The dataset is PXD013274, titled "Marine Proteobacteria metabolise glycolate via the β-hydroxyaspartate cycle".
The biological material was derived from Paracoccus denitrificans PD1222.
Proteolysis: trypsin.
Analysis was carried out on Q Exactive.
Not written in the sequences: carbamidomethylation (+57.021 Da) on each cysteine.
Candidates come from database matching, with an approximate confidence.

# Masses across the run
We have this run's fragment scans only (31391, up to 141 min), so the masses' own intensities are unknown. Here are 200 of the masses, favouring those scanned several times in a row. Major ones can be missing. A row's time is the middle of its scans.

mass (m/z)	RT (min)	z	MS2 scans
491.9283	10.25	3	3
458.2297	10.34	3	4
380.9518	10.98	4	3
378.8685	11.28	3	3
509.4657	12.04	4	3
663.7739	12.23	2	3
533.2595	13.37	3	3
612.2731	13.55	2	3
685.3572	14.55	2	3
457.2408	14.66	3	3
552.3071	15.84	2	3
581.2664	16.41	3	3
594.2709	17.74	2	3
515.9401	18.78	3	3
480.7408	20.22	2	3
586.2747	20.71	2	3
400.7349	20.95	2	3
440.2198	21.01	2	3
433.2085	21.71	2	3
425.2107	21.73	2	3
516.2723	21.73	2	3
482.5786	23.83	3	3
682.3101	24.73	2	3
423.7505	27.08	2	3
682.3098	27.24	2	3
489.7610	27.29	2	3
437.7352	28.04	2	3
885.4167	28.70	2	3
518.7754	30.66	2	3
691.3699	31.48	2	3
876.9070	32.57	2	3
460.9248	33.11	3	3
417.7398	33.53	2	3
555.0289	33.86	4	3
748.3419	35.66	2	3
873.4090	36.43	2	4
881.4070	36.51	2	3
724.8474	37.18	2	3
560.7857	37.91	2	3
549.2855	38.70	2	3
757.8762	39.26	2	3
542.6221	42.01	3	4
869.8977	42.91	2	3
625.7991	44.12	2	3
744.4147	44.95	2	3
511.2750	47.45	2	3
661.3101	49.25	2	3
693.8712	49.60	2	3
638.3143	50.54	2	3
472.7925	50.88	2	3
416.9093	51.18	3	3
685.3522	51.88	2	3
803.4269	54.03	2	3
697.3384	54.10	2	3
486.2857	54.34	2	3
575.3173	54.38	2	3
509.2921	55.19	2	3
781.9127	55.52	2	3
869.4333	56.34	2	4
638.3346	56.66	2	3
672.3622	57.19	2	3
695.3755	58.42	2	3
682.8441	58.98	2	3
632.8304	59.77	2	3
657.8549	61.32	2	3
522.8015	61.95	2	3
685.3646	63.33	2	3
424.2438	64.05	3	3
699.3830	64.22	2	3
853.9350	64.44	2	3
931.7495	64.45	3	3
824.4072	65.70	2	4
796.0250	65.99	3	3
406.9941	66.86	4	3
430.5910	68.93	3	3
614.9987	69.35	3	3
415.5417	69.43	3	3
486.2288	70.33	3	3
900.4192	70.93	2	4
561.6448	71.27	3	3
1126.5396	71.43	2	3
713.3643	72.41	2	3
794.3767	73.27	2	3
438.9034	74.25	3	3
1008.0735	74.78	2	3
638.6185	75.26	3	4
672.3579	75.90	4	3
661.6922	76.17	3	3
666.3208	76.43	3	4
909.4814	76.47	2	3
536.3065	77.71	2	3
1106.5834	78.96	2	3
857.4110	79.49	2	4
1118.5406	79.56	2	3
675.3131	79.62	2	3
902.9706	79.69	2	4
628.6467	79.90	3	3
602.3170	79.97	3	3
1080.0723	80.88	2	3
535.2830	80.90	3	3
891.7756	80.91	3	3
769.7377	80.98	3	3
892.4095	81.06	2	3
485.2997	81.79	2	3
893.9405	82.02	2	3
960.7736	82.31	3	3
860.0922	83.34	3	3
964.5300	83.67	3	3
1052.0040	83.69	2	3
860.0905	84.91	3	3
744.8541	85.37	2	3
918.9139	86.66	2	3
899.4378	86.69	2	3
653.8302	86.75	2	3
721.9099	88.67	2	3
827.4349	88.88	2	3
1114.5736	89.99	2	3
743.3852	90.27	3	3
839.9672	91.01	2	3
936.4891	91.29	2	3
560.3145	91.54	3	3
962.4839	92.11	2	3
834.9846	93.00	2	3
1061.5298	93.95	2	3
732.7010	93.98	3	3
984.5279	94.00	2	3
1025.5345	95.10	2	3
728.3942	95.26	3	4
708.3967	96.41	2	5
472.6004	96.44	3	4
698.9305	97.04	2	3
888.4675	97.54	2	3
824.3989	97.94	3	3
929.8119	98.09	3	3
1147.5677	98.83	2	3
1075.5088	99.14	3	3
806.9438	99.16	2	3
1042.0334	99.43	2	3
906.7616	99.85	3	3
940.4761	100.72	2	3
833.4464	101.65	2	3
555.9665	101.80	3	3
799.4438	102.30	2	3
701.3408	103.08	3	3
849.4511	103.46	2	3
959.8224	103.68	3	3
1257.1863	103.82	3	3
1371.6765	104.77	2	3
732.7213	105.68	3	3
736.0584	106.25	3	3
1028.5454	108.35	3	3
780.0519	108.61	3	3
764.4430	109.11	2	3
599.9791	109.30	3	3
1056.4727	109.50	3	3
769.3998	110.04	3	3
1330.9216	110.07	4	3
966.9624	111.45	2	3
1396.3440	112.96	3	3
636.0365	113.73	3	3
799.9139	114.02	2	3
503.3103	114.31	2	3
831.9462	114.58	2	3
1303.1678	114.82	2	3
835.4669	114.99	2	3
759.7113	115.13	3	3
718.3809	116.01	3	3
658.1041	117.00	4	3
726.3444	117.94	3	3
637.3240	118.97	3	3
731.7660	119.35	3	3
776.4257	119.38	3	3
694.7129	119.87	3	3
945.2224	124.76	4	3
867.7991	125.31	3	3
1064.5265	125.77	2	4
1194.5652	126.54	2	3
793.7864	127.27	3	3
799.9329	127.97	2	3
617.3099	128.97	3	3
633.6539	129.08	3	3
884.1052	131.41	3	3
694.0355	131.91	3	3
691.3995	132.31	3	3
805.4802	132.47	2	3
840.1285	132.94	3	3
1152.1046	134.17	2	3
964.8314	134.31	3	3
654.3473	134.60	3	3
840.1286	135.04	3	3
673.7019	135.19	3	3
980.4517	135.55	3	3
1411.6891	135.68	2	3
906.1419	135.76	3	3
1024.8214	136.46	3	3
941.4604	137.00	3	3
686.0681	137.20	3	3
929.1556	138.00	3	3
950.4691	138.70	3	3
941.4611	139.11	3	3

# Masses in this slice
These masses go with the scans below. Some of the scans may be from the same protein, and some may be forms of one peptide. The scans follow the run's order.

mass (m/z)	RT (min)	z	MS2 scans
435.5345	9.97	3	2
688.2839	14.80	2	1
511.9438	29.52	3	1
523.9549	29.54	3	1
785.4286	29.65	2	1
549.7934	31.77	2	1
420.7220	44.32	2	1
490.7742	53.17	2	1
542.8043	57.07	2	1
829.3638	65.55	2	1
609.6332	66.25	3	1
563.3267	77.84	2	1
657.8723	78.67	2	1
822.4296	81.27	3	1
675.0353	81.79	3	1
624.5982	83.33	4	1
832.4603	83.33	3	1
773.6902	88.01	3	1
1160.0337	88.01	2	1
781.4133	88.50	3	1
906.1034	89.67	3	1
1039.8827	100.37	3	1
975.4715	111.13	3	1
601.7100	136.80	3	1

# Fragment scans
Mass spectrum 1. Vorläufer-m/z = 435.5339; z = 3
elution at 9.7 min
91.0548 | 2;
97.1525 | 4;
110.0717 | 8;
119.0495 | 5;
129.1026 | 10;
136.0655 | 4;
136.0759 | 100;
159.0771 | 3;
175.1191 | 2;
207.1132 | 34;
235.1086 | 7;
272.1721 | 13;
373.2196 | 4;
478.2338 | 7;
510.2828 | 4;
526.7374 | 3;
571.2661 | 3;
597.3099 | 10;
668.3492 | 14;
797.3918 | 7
Peptide matches:
#1 YADGTEASHTPR - 99%
Protein: LPS-assembly protein LptD (lptD, A1B0G7)
Peaks accounted for:
* 110.0717 = imm. H
* 136.0759 = imm. Y
* 159.0771 = internal GT
* 175.1191 = y1
* 207.1132 = a2
* 235.1086 = b2
* 272.1721 = y2
* 373.2196 = y3
* 478.2338 = y9²⁺
* 510.2828 = y4
* 526.7374 = y10-H2O²⁺
* 571.2661 = y11²⁺
* 597.3099 = y5
* 668.3492 = y6
* 797.3918 = y7

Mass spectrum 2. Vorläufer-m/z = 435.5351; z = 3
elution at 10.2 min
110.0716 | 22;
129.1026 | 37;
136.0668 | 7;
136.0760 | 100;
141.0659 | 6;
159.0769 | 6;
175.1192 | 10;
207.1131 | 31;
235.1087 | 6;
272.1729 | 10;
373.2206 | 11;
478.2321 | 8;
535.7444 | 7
The same precursor as scan 1. Shared peaks include that scan's b2, y1, y2, y3 and y9²⁺.
Peptide matches:
#1 YADGTEASHTPR - 90%
Protein: LPS-assembly protein LptD (lptD, A1B0G7)
Peaks accounted for:
* 110.0716 = imm. H
* 136.0760 = imm. Y
* 141.0659 = internal GT-H2O
* 159.0769 = internal GT
* 175.1192 = y1
* 207.1131 = a2
* 235.1087 = b2
* 272.1729 = y2
* 373.2206 = y3
* 478.2321 = y9²⁺
* 535.7444 = y10²⁺

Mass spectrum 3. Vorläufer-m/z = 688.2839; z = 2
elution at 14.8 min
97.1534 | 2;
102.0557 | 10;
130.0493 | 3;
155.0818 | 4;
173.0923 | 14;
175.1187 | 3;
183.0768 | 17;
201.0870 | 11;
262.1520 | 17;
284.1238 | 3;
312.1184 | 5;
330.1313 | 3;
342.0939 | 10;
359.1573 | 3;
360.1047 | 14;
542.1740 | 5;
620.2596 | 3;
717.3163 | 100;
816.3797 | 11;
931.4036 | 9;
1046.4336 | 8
Peptide matches:
#1 EAEDDVPNEDSR - 99%
Protein: LPS-assembly protein LptD (lptD, A1B0G7)
Peaks accounted for:
* 102.0557 = a1
* 173.0923 = a2
* 175.1187 = y1
* 183.0768 = b2-H2O
* 201.0870 = b2
* 262.1520 = y2
* 312.1184 = b3-H2O
* 330.1313 = b3
* 342.0939 = internal EDD-H2O
* 359.1573 = y6²⁺
* 360.1047 = internal EDD
* 542.1740 = b5-H2O
* 620.2596 = y5
* 717.3163 = y6
* 816.3797 = y7
* 931.4036 = y8
* 1046.4336 = y9

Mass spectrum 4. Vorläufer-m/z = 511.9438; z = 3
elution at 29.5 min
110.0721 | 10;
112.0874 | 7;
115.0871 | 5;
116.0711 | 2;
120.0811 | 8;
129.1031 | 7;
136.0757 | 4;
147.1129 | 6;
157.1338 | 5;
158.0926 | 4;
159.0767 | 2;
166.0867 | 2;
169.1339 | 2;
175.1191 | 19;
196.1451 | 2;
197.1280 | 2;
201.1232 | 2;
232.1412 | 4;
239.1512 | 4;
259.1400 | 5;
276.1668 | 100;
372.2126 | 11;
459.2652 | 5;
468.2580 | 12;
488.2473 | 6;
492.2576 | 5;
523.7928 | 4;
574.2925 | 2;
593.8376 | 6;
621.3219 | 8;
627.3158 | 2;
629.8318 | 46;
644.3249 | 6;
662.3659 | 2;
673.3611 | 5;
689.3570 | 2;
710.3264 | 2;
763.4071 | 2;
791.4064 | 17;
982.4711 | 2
Peptide matches:
#1 RFTSLGEVRPDTR - 99%
Protein: LPS-assembly protein LptD (lptD, A1B0G7)
Peaks accounted for:
* 112.0874 = imm. R-NH3
* 120.0811 = imm. F
* 158.0926 = y1-NH3
* 175.1191 = y1
* 201.1232 = internal SL
* 259.1400 = y2-NH3
* 276.1668 = y2
* 372.2126 = y6²⁺
* 468.2580 = internal VRPD
* 488.2473 = y4
* 492.2576 = b4
* 523.7928 = b9²⁺
* 621.3219 = b11-NH3²⁺
* 627.3158 = y5-NH3
* 629.8318 = b11²⁺
* 662.3659 = b6
* 689.3570 = y12²⁺
* 763.4071 = a7
* 791.4064 = b7

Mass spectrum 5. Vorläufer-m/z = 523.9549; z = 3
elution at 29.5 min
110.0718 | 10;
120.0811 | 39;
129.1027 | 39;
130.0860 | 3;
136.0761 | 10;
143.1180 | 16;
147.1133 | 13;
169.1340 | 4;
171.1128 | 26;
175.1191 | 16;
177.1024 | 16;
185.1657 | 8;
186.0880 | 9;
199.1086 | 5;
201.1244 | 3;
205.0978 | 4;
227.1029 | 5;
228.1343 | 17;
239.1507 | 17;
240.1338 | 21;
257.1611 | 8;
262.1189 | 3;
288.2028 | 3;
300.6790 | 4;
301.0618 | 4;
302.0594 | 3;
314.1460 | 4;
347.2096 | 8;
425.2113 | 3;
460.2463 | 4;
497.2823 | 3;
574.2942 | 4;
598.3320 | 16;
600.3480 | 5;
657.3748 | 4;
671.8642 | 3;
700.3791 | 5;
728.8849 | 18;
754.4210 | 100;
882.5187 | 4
Peptide matches:
#1 LGGFGQQKPGPGTVAR - 99%
Protein: LPS-assembly protein LptD (lptD, A1B0G7)
Peaks accounted for:
* 120.0811 = imm. F
* 143.1180 = a2
* 171.1128 = b2
* 175.1191 = y1
* 177.1024 = internal GF-CO
* 186.0880 = internal GQ
* 201.1244 = internal TV
* 205.0978 = internal GF
* 228.1343 = b3
* 257.1611 = internal QK
* 262.1189 = internal GGF
* 300.6790 = y6²⁺
* 314.1460 = internal GQQ
* 497.2823 = y10-NH3²⁺
* 598.3320 = y12²⁺
* 600.3480 = y6
* 657.3748 = y7
* 671.8642 = y13²⁺
* 700.3791 = y14²⁺
* 728.8849 = y15²⁺
* 754.4210 = y8
* 882.5187 = y9

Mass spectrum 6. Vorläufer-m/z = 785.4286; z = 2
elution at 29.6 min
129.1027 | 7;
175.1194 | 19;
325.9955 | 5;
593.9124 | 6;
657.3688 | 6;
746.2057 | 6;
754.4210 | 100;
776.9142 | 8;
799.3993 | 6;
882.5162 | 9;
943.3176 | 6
Same neutral mass as scan 5, in a different charge state and at about the same time. Recurring here: scan 5's y1, y7, y8 and y9.
Peptide matches:
#1 LGGFGQQKPGPGTVAR - 90%
Protein: LPS-assembly protein LptD (lptD, A1B0G7)
Peaks accounted for:
* 175.1194 = y1
* 657.3688 = y7
* 754.4210 = y8
* 776.9142 = p-NH3²⁺
* 799.3993 = b8-NH3
* 882.5162 = y9

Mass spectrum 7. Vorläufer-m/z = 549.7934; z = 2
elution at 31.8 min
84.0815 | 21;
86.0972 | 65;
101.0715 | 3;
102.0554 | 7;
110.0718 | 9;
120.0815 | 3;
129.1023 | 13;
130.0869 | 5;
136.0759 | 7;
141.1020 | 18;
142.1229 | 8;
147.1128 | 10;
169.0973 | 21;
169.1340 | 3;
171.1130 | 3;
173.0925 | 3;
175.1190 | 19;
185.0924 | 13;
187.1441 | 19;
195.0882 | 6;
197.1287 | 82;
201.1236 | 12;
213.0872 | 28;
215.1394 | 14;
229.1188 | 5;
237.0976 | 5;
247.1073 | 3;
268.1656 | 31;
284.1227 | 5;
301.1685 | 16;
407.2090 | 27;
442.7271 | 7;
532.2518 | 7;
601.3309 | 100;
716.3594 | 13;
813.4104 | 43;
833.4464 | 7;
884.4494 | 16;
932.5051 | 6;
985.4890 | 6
Peptide matches:
#1 LTAPDPTVER - 99%
Protein: LPS-assembly protein LptD (lptD, A1B0G7)
Peaks accounted for:
* 86.0972 = imm. L/I
* 102.0554 = imm. E
* 141.1020 = internal AP-CO
* 169.0973 = internal AP
* 173.0925 = internal TA
* 175.1190 = y1
* 185.0924 = internal PD-CO
* 187.1441 = a2
* 197.1287 = b2-H2O
* 201.1236 = internal TV
* 213.0872 = internal PD
* 215.1394 = b2
* 229.1188 = internal VE
* 268.1656 = b3-H2O
* 284.1227 = internal APD
* 301.1685 = y5²⁺
* 407.2090 = y7²⁺
* 442.7271 = y8²⁺
* 601.3309 = y5
* 716.3594 = y6
* 813.4104 = y7
* 884.4494 = y8
* 985.4890 = y9

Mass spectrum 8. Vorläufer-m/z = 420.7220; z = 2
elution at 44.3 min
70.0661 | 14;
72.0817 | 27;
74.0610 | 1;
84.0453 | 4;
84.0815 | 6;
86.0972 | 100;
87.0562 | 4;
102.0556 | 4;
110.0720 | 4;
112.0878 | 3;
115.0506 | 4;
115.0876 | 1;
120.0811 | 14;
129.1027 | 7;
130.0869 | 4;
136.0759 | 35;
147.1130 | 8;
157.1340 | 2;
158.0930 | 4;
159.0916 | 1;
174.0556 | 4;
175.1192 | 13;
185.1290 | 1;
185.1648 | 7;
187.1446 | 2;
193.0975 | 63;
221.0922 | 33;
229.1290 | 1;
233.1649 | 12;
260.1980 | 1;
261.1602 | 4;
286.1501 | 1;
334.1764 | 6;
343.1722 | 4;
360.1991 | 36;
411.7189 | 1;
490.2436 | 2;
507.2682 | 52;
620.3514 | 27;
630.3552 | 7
Peptide matches:
#1 GYLFGGAR - 99%
Protein: LPS-assembly protein LptD (lptD, A1B0G7)
Peaks accounted for:
* 86.0972 = imm. L/I
* 87.0562 = internal GG-CO
* 112.0878 = imm. R-NH3
* 115.0506 = internal GG
* 120.0811 = imm. F
* 136.0759 = imm. Y
* 158.0930 = y1-NH3
* 175.1192 = y1
* 193.0975 = a2
* 221.0922 = b2
* 229.1290 = y2-NH3
* 233.1649 = internal LF-CO
* 261.1602 = internal LF
* 286.1501 = y3-NH3
* 334.1764 = b3
* 343.1722 = y4-NH3
* 360.1991 = y4
* 411.7189 = p-H2O²⁺
* 490.2436 = y5-NH3
* 507.2682 = y5
* 620.3514 = y6

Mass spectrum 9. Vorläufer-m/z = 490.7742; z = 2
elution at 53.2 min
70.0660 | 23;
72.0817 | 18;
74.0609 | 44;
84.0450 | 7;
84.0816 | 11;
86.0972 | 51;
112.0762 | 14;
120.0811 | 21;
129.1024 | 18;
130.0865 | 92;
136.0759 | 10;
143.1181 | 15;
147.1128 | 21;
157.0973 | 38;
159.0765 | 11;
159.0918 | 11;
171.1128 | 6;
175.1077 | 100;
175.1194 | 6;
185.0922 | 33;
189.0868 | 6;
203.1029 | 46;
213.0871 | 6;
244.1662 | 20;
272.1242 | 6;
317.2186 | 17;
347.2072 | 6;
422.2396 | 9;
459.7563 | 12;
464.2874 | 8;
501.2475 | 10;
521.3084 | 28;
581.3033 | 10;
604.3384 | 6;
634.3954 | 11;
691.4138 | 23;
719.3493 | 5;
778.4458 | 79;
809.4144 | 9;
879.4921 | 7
Peptide matches:
#1 TTSGLGFGIK - 99%
Protein: LPS-assembly protein LptD (lptD, A1B0G7)
Peaks accounted for:
* 74.0609 = a1
* 84.0816 = imm. K-NH3
* 86.0972 = imm. L/I
* 120.0811 = imm. F
* 129.1024 = y1-H2O
* 130.0865 = y1-NH3
* 143.1181 = internal GL-CO
* 147.1128 = y1
* 171.1128 = internal GL
* 175.1077 = a2
* 185.0922 = b2-H2O
* 189.0868 = internal TS
* 203.1029 = b2
* 272.1242 = b3-H2O
* 317.2186 = y3
* 464.2874 = y4
* 521.3084 = y5
* 634.3954 = y6
* 691.4138 = y7
* 778.4458 = y8
* 879.4921 = y9

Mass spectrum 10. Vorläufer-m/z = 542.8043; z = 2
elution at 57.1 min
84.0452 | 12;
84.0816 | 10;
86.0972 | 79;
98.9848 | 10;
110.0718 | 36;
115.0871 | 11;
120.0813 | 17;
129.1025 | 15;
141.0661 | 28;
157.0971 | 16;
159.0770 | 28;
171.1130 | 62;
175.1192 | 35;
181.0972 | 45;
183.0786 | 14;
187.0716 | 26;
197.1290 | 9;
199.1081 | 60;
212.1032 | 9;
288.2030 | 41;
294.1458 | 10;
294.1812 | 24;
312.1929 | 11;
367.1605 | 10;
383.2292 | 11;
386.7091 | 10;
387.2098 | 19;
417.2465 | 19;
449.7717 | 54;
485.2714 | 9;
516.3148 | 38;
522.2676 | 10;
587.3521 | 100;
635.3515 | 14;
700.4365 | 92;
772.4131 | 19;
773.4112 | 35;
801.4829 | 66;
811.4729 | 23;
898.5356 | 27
Peptide matches:
#1 ADPTLAVELR - 99%
Protein: LPS-assembly protein LptD (lptD, A1B0G7)
Peaks accounted for:
* 84.0452 = imm. E-H2O
* 86.0972 = imm. L/I
* 159.0770 = a2
* 171.1130 = internal AV
* 175.1192 = y1
* 181.0972 = internal PT-H2O
* 187.0716 = b2
* 199.1081 = internal PT
* 288.2030 = y2
* 294.1812 = y5²⁺
* 312.1929 = internal PTL
* 367.1605 = b4-H2O
* 383.2292 = internal PTLA
* 417.2465 = y3
* 449.7717 = y8²⁺
* 516.3148 = y4
* 587.3521 = y5
* 700.4365 = y6
* 801.4829 = y7
* 898.5356 = y8

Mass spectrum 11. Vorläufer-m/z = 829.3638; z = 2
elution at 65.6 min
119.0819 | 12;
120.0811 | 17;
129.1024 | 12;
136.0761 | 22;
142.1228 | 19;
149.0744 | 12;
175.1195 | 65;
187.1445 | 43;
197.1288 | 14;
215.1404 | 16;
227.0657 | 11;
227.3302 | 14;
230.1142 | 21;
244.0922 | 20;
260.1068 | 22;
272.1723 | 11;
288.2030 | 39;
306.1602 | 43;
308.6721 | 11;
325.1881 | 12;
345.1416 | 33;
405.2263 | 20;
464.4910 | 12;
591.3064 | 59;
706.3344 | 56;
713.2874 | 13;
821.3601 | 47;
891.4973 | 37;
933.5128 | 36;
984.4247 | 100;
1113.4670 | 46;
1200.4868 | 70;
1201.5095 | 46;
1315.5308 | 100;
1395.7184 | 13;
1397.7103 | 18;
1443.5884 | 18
Peptide matches:
#1 ITQDSEYDDWVMR - 99%
Protein: LPS-assembly protein LptD (lptD, A1B0G7)
Peaks accounted for:
* 136.0761 = imm. Y
* 175.1195 = y1
* 187.1445 = a2
* 197.1288 = b2-H2O
* 215.1404 = b2
* 230.1142 = internal TQ
* 244.0922 = internal QD
* 306.1602 = y2
* 325.1881 = b3-H2O
* 345.1416 = internal TQD
* 405.2263 = y3
* 591.3064 = y4
* 706.3344 = y5
* 713.2874 = y11-H2O²⁺
* 821.3601 = y6
* 984.4247 = y7
* 1113.4670 = y8
* 1200.4868 = y9
* 1315.5308 = y10
* 1443.5884 = y11

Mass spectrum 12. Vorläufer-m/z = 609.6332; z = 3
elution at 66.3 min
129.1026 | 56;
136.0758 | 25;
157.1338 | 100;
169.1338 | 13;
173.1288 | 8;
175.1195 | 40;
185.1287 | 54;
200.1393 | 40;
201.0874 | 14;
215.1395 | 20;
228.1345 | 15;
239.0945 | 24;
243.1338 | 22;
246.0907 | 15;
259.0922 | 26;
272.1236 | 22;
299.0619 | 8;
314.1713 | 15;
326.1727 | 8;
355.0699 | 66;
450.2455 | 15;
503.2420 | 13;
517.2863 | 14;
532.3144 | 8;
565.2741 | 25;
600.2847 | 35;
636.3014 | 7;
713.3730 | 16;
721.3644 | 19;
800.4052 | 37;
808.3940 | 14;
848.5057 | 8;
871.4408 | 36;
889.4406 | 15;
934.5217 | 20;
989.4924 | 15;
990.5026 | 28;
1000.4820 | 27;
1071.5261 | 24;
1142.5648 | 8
Peptide matches:
#1 ALEEIEAAEASLSSNHR - 99%
Protein: Transcriptional regulator, LysR family (Pden_0209, A1AYH9)
Peaks accounted for:
* 157.1338 = a2
* 175.1195 = y1
* 185.1287 = b2
* 201.0874 = internal EA
* 215.1395 = internal LE-CO
* 243.1338 = internal LE
* 259.0922 = internal EE
* 272.1236 = internal EAA
* 314.1713 = b3
* 600.2847 = y5
* 636.3014 = y12²⁺
* 713.3730 = y6
* 800.4052 = y7
* 871.4408 = y8
* 1000.4820 = y9
* 1071.5261 = y10
* 1142.5648 = y11

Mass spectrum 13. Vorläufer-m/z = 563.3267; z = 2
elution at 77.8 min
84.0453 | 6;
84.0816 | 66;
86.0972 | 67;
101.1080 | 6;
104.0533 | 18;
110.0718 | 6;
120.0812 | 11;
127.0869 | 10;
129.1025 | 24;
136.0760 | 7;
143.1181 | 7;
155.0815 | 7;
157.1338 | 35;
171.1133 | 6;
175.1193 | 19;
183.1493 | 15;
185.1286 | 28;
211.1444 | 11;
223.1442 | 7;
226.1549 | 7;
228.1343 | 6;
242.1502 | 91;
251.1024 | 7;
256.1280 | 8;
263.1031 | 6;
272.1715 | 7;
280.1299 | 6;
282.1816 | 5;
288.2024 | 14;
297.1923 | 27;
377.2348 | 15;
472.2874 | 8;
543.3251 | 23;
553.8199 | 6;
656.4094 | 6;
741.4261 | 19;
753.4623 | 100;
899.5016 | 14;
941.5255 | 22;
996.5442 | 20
Peptide matches:
#1 ALGMPIASLPR - 99%
Protein: LPS-assembly protein LptD (lptD, A1B0G7)
Peaks accounted for:
* 86.0972 = imm. L/I
* 104.0533 = imm. M
* 143.1181 = internal LG-CO
* 157.1338 = a2
* 171.1133 = internal LG
* 175.1193 = y1
* 183.1493 = internal PI-CO
* 185.1286 = b2
* 211.1444 = internal PI
* 242.1502 = b3
* 272.1715 = y2
* 282.1816 = internal PIA
* 377.2348 = y7²⁺
* 472.2874 = y4
* 543.3251 = y5
* 656.4094 = y6
* 753.4623 = y7
* 941.5255 = y9

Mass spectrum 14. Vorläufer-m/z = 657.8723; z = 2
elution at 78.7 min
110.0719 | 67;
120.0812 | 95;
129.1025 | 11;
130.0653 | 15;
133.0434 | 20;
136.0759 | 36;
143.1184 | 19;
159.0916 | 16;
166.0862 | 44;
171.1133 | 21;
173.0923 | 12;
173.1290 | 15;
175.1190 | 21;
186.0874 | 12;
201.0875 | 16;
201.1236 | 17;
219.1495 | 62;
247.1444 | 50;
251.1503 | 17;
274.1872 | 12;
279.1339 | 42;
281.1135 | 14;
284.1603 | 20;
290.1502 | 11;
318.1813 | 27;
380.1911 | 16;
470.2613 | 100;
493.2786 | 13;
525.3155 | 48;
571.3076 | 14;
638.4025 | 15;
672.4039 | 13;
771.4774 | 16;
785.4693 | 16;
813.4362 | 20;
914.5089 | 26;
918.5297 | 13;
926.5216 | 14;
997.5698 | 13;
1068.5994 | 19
Peptide matches:
#1 VFAALELTPPEK - 99%
Protein: Uracil-DNA glycosylase (ung, A1B3Y6)
Peaks accounted for:
* 120.0812 = imm. F
* 129.1025 = y1-H2O
* 219.1495 = a2
* 247.1444 = b2
* 290.1502 = internal FAA
* 318.1813 = b3
* 470.2613 = y4
* 571.3076 = y5
* 813.4362 = y7
* 926.5216 = y8
* 1068.5994 = y10

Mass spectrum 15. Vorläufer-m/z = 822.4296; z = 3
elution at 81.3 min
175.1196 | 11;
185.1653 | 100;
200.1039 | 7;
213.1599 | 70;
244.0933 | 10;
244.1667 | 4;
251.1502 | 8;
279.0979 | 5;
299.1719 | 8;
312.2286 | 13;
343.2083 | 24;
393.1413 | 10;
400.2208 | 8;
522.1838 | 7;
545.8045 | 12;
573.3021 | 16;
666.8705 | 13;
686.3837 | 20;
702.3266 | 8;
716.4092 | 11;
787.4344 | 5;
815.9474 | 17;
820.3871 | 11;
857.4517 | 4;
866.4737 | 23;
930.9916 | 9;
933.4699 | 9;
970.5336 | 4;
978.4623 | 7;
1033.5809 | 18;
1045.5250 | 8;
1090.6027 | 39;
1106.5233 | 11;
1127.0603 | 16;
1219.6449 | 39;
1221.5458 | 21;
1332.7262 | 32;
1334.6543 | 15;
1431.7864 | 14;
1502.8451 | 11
Peptide matches:
#1 VIYDNETGAAVIEGPIHLTEPAR - 99%
Protein: LPS-assembly protein LptD (lptD, A1B0G7)
Peaks accounted for:
* 175.1196 = y1
* 185.1653 = a2
* 200.1039 = internal GAA
* 213.1599 = b2
* 244.0933 = internal NE
* 251.1502 = internal IH
* 279.0979 = internal YD
* 299.1719 = internal GAAV
* 343.2083 = y3
* 393.1413 = internal YDN
* 522.1838 = internal YDNE
* 545.8045 = y10²⁺
* 573.3021 = y5
* 666.8705 = y12²⁺
* 686.3837 = y6
* 716.4092 = y13²⁺
* 787.4344 = y15²⁺
* 815.9474 = y16²⁺
* 866.4737 = y17²⁺
* 930.9916 = y18²⁺
* 1033.5809 = y9
* 1045.5250 = y20²⁺
* 1090.6027 = y10
* 1127.0603 = y21²⁺
* 1219.6449 = y11
* 1332.7262 = y12
* 1431.7864 = y13
* 1502.8451 = y14

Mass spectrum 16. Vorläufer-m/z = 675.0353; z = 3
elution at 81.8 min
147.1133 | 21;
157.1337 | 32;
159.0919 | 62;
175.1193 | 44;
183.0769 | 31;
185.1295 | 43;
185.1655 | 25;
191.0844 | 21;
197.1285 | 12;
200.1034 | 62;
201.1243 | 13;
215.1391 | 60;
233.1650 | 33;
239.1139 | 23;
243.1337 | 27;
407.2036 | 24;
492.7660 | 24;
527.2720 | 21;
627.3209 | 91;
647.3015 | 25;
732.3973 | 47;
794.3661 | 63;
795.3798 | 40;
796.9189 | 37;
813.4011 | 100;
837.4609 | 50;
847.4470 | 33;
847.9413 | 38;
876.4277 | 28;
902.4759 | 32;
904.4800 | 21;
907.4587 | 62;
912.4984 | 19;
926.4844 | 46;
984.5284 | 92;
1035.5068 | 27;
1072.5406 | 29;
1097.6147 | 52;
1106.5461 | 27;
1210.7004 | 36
Peptide matches:
#1 AQAERPLAFILWGSHAQK - 90%
Protein: Uracil-DNA glycosylase (ung, A1B3Y6)
Peaks accounted for:
* 147.1133 = y1
* 157.1337 = internal LA-CO
* 159.0919 = imm. W
* 183.0769 = b2-NH3
* 185.1295 = internal LA
* 200.1034 = b2
* 407.2036 = y7²⁺
* 492.7660 = b9²⁺
* 627.3209 = y6
* 813.4011 = y7
* 837.4609 = b8
* 912.4984 = y16²⁺
* 926.4844 = y8
* 984.5284 = b9
* 1097.6147 = b10
* 1210.7004 = b11

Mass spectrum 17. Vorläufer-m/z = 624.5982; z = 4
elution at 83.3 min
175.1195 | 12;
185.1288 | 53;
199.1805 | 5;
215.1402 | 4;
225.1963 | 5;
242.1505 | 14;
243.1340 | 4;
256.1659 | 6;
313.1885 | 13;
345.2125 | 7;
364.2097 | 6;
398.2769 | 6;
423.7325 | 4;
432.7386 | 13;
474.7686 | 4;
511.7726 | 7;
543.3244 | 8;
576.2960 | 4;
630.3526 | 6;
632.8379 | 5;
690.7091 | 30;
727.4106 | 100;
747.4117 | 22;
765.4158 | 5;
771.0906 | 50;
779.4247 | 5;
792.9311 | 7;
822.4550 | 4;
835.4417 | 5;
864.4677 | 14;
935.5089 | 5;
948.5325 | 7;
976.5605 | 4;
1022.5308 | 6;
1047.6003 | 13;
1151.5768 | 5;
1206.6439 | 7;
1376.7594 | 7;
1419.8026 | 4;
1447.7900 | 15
Peptide matches:
#1 ALAGLPRPQDLVIESAHPSPLSAR - 99%
Protein: Uracil-DNA glycosylase (ung, A1B3Y6)
Peaks accounted for:
* 175.1195 = y1
* 185.1288 = b2
* 215.1402 = internal IE-CO
* 242.1505 = internal LAG
* 243.1340 = internal IE
* 256.1659 = b3
* 313.1885 = b4
* 364.2097 = y7²⁺
* 423.7325 = y8-H2O²⁺
* 432.7386 = y8²⁺
* 511.7726 = y10²⁺
* 543.3244 = y5
* 576.2960 = y11²⁺
* 630.3526 = y6
* 632.8379 = y12²⁺
* 690.7091 = y19³⁺
* 727.4106 = y7
* 747.4117 = y21³⁺
* 771.0906 = y22³⁺
* 864.4677 = y8
* 935.5089 = y9
* 1022.5308 = y10
* 1151.5768 = y11

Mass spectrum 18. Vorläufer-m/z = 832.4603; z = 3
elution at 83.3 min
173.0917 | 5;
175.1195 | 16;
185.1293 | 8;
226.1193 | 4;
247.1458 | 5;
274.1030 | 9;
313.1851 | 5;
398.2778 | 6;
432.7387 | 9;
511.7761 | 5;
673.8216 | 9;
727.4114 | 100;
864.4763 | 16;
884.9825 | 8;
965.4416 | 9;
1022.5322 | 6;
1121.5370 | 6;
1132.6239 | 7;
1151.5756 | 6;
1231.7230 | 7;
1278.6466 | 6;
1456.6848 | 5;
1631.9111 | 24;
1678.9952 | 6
The same neutral mass as scan 17, in a different charge state and at about the same time. Shared peaks include that scan's b4, y1, y7, y8, y8²⁺, y10, y10²⁺ and y11.
Peptide matches:
#1 ALAGLPRPQDLVIESAHPSPLSAR - 90%
Protein: Uracil-DNA glycosylase (ung, A1B3Y6)
Peaks accounted for:
* 175.1195 = y1
* 185.1293 = b2
* 226.1193 = internal PQ
* 313.1851 = b4
* 432.7387 = y8²⁺
* 511.7761 = y10²⁺
* 727.4114 = y7
* 864.4763 = y8
* 884.9825 = b17²⁺
* 1022.5322 = y10
* 1151.5756 = y11
* 1231.7230 = b12
* 1631.9111 = b16

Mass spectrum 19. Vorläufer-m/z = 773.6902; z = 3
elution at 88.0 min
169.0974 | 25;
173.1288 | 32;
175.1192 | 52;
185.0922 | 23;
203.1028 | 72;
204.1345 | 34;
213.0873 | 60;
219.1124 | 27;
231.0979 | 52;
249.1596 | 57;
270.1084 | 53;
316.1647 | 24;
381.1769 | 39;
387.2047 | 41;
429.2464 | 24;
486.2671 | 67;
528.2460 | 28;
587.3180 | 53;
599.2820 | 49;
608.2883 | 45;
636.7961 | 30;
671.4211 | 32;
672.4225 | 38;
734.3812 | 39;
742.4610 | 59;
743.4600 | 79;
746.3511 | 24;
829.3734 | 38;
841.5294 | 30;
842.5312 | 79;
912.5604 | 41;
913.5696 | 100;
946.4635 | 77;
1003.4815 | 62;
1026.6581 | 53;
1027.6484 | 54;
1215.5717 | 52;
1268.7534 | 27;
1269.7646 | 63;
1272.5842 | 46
Peptide matches:
#1 TEPDPAFAFAGPDGPDFTGPQGK - 99%
Protein: LPS-assembly protein LptD (lptD, A1B0G7)
Peaks accounted for:
* 169.0974 = internal PA
* 203.1028 = a2
* 204.1345 = y2
* 213.0873 = b2-H2O
* 219.1124 = internal AF
* 231.0979 = b2
* 270.1084 = internal GPD
* 316.1647 = internal PAF
* 381.1769 = internal PDPA
* 387.2047 = internal PAFA
* 429.2464 = y4
* 486.2671 = y5
* 528.2460 = internal PDPAF
* 587.3180 = y6
* 599.2820 = y12-H2O²⁺
* 608.2883 = y12²⁺
* 636.7961 = y13²⁺
* 734.3812 = y7
* 829.3734 = b8
* 946.4635 = y9
* 1003.4815 = y10
* 1215.5717 = y12
* 1272.5842 = y13
Likely interfering peptide: LYGGQLAVAGNIIVR (2+, m/z 772.45): y1 175.1192, y6 671.4211, y7 742.4610, y8 841.5294, y9 912.5604

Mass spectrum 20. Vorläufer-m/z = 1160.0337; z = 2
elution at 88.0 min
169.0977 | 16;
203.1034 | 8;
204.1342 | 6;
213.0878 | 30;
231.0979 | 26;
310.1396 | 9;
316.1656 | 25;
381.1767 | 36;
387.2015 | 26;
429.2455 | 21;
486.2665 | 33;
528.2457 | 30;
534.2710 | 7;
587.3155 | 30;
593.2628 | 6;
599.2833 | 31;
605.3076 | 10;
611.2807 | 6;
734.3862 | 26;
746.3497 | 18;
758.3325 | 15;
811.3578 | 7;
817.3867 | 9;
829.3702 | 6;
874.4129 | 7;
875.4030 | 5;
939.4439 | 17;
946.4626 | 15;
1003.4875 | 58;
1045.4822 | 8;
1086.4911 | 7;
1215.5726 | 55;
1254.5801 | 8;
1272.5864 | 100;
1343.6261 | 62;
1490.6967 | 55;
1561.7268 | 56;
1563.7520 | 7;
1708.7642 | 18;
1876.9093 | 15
The same neutral mass as scan 19, in a different charge state and at about the same time. The peaks in common include scan 19's y4, y5, y6, y7, y9, y10, y12 and y13.
Peptide matches:
#1 TEPDPAFAFAGPDGPDFTGPQGK - 99%
Protein: LPS-assembly protein LptD (lptD, A1B0G7)
Peaks accounted for:
* 169.0977 = internal PA
* 203.1034 = a2
* 204.1342 = y2
* 213.0878 = b2-H2O
* 231.0979 = b2
* 310.1396 = b3-H2O
* 316.1656 = internal PAF
* 381.1767 = internal PDPA
* 387.2015 = internal PAFA
* 429.2455 = y4
* 486.2665 = y5
* 528.2457 = internal PDPAF
* 534.2710 = internal PAFAF
* 587.3155 = y6
* 593.2628 = b6-H2O
* 599.2833 = y12-H2O²⁺
* 605.3076 = internal PAFAFA
* 734.3862 = y7
* 758.3325 = b7
* 811.3578 = b8-H2O
* 829.3702 = b8
* 946.4626 = y9
* 1003.4875 = y10
* 1086.4911 = b11-H2O
* 1215.5726 = y12
* 1254.5801 = y13-H2O
* 1272.5864 = y13
* 1343.6261 = y14
* 1490.6967 = y15
* 1561.7268 = y16
* 1876.9093 = y19

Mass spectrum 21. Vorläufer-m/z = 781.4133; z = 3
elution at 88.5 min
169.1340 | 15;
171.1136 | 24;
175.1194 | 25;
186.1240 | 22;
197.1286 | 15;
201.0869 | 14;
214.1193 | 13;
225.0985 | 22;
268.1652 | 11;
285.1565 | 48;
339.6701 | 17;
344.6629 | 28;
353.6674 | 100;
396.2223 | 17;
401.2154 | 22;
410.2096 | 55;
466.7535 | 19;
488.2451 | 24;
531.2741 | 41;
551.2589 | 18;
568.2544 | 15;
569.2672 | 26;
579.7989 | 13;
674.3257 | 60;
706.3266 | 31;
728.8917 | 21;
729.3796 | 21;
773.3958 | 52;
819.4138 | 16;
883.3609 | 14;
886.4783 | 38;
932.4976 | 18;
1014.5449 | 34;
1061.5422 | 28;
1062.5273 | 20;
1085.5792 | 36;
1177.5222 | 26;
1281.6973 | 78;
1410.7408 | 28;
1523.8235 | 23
Peptide matches:
#1 HSGSVTHIIEPVAQLVWSPER - 99%
Protein: LPS-assembly protein LptD (lptD, A1B0G7)
Peaks accounted for:
* 169.1340 = internal PV-CO
* 171.1136 = internal VA
* 175.1194 = y1
* 197.1286 = internal PV
* 225.0985 = b2
* 268.1652 = internal PVA
* 344.6629 = b7-H2O²⁺
* 353.6674 = b7²⁺
* 396.2223 = internal PVAQ
* 401.2154 = y3
* 410.2096 = b8²⁺
* 466.7535 = b9²⁺
* 488.2451 = y4
* 531.2741 = b10²⁺
* 551.2589 = b6-H2O
* 569.2672 = b6
* 579.7989 = b11²⁺
* 674.3257 = y5
* 706.3266 = b7
* 773.3958 = y6
* 819.4138 = b8
* 886.4783 = y7
* 932.4976 = b9
* 1014.5449 = y8
* 1061.5422 = b10
* 1085.5792 = y9
* 1281.6973 = y11
* 1410.7408 = y12
* 1523.8235 = y13

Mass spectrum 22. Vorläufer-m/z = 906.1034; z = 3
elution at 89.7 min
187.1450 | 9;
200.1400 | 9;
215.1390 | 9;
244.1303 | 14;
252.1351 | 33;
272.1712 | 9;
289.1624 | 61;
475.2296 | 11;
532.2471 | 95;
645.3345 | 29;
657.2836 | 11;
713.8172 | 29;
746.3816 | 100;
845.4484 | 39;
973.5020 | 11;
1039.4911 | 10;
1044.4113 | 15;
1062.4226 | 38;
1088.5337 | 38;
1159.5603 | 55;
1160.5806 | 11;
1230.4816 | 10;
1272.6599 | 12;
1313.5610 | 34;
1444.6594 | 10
Peptide matches:
#1 ITGSEDEGEGSPATLLADQVTLGADNR - 90%
Protein: LPS-assembly protein LptD (lptD, A1B0G7)
Peaks accounted for:
* 187.1450 = a2
* 215.1390 = b2
* 289.1624 = y2
* 475.2296 = y4
* 532.2471 = y5
* 645.3345 = y6
* 746.3816 = y7
* 845.4484 = y8
* 973.5020 = y9
* 1044.4113 = b11-H2O
* 1062.4226 = b11
* 1088.5337 = y10
* 1159.5603 = y11
* 1272.6599 = y12
* 1313.5610 = b14-H2O
* 1444.6594 = b15

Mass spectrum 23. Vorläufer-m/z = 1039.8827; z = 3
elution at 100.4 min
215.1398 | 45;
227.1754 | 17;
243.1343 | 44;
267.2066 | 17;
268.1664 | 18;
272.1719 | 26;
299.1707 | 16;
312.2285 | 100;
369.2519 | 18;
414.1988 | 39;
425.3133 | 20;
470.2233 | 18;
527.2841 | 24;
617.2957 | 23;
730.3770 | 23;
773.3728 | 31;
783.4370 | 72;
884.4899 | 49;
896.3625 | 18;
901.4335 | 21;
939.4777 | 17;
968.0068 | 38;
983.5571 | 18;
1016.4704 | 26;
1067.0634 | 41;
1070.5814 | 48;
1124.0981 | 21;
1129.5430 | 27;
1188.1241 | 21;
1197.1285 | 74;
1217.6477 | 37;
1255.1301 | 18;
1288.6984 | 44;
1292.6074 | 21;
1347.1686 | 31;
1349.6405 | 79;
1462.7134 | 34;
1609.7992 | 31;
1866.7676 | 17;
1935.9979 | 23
Peptide matches:
#1 VVILGQDPYPTPGHANGLAFSVTPETALPR - 90%
Protein: Uracil-DNA glycosylase (ung, A1B3Y6)
Peaks accounted for:
* 227.1754 = internal IL
* 272.1719 = y2
* 299.1707 = internal LGQ
* 312.2285 = b3
* 414.1988 = internal LGQD
* 425.3133 = b4
* 527.2841 = y10-NH3²⁺
* 783.4370 = y7
* 884.4899 = y8
* 968.0068 = y19²⁺
* 983.5571 = y9
* 1067.0634 = y21²⁺
* 1070.5814 = y10
* 1188.1241 = y23-H2O²⁺
* 1197.1285 = y23²⁺
* 1217.6477 = y11
* 1288.6984 = y12
* 1347.1686 = y26²⁺

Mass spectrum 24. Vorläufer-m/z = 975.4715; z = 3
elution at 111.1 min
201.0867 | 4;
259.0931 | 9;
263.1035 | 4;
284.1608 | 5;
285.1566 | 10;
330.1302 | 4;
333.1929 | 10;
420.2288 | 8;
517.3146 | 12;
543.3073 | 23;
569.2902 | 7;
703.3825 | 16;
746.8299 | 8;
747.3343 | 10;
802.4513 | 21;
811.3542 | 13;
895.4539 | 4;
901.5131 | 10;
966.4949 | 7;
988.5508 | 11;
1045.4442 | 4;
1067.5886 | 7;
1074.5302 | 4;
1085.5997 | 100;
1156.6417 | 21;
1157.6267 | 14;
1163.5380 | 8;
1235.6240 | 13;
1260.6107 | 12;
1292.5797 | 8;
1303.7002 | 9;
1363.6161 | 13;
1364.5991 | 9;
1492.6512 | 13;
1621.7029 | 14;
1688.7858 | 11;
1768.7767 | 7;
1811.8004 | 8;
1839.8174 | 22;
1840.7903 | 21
Peptide matches:
#1 IGNYESLRDDEAEEFAPSVVADALWK - 99%
Protein: LPS-assembly protein LptD (lptD, A1B0G7)
Peaks accounted for:
* 201.0867 = internal EA
* 259.0931 = internal EE
* 284.1608 = internal PSV
* 285.1566 = b3
* 330.1302 = internal EAE
* 333.1929 = y2
* 517.3146 = y4
* 543.3073 = y10²⁺
* 703.3825 = y6
* 746.8299 = b13²⁺
* 747.3343 = b13²⁺ iso1
* 802.4513 = y7
* 811.3542 = b14²⁺
* 901.5131 = y8
* 988.5508 = y9
* 1067.5886 = y10-H2O
* 1074.5302 = y19²⁺
* 1085.5997 = y10
* 1156.6417 = y11
* 1163.5380 = b10
* 1292.5797 = b11
* 1303.7002 = y12
* 1363.6161 = b12
* 1492.6512 = b13
* 1621.7029 = b14
* 1768.7767 = b15
* 1839.8174 = b16

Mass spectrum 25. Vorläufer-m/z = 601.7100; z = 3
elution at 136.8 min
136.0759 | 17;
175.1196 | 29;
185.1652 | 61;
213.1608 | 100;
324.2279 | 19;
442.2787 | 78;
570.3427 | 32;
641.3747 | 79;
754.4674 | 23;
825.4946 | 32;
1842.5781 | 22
Peptide matches:
#1 VLLPILTEVALAQPGLR - 90%
Protein: Transcriptional regulator, LysR family (Pden_0209, A1AYH9)
Peaks accounted for:
* 175.1196 = y1
* 185.1652 = a2
* 213.1608 = b2
* 324.2279 = internal LLP
* 442.2787 = y4
* 570.3427 = y5
* 641.3747 = y6
* 754.4674 = y7
* 825.4946 = y8

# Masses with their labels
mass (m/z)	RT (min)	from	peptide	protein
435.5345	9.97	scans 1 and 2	YADGTEASHTPR	lptD
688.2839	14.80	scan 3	EAEDDVPNEDSR	lptD
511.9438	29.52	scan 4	RFTSLGEVRPDTR	lptD
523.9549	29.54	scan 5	LGGFGQQKPGPGTVAR	lptD
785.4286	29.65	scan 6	LGGFGQQKPGPGTVAR	lptD
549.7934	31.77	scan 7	LTAPDPTVER	lptD
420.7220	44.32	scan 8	GYLFGGAR	lptD
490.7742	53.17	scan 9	TTSGLGFGIK	lptD
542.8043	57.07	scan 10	ADPTLAVELR	lptD
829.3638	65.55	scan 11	ITQDSEYDDWVMR	lptD
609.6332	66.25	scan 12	ALEEIEAAEASLSSNHR	Transcriptional regulator, LysR family (A1AYH9)
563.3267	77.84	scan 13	ALGMPIASLPR	lptD
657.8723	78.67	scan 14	VFAALELTPPEK	ung
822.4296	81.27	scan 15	VIYDNETGAAVIEGPIHLTEPAR	lptD
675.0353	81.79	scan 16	AQAERPLAFILWGSHAQK	ung
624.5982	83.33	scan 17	ALAGLPRPQDLVIESAHPSPLSAR	ung
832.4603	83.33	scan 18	ALAGLPRPQDLVIESAHPSPLSAR	ung
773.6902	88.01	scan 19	TEPDPAFAFAGPDGPDFTGPQGK	lptD
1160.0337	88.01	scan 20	TEPDPAFAFAGPDGPDFTGPQGK	lptD
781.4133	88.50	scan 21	HSGSVTHIIEPVAQLVWSPER	lptD
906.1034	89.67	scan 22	ITGSEDEGEGSPATLLADQVTLGADNR	lptD
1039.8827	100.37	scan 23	VVILGQDPYPTPGHANGLAFSVTPETALPR	ung
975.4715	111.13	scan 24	IGNYESLRDDEAEEFAPSVVADALWK	lptD
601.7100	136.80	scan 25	VLLPILTEVALAQPGLR	Transcriptional regulator, LysR family (A1AYH9)

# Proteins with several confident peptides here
- Scans 1, 2, 3, 4, 5, 6, 7, 8, 9, 10, 11, 13, 15, 19, 20, 21, 22 and 24: 15 peptides of LPS-assembly protein LptD (lptD, A1B0G7). These scans cover residues 73-84, 94-120, 141-163, 261-281, 292-301, 359-366, 418-443, 511-533, 539-571, 624-646, 765-777 and 784-799 of its 804 residues.
- Scans 12 and 25: 2 peptides of Transcriptional regulator, LysR family (Pden_0209, A1AYH9). These scans cover residues 75-91 and 109-125 of its 302 residues.
- Scans 14, 16, 17, 18 and 23: 4 peptides of Uracil-DNA glycosylase (ung, A1B3Y6). These scans cover residues 40-51, 54-83 and 146-187 of its 222 residues.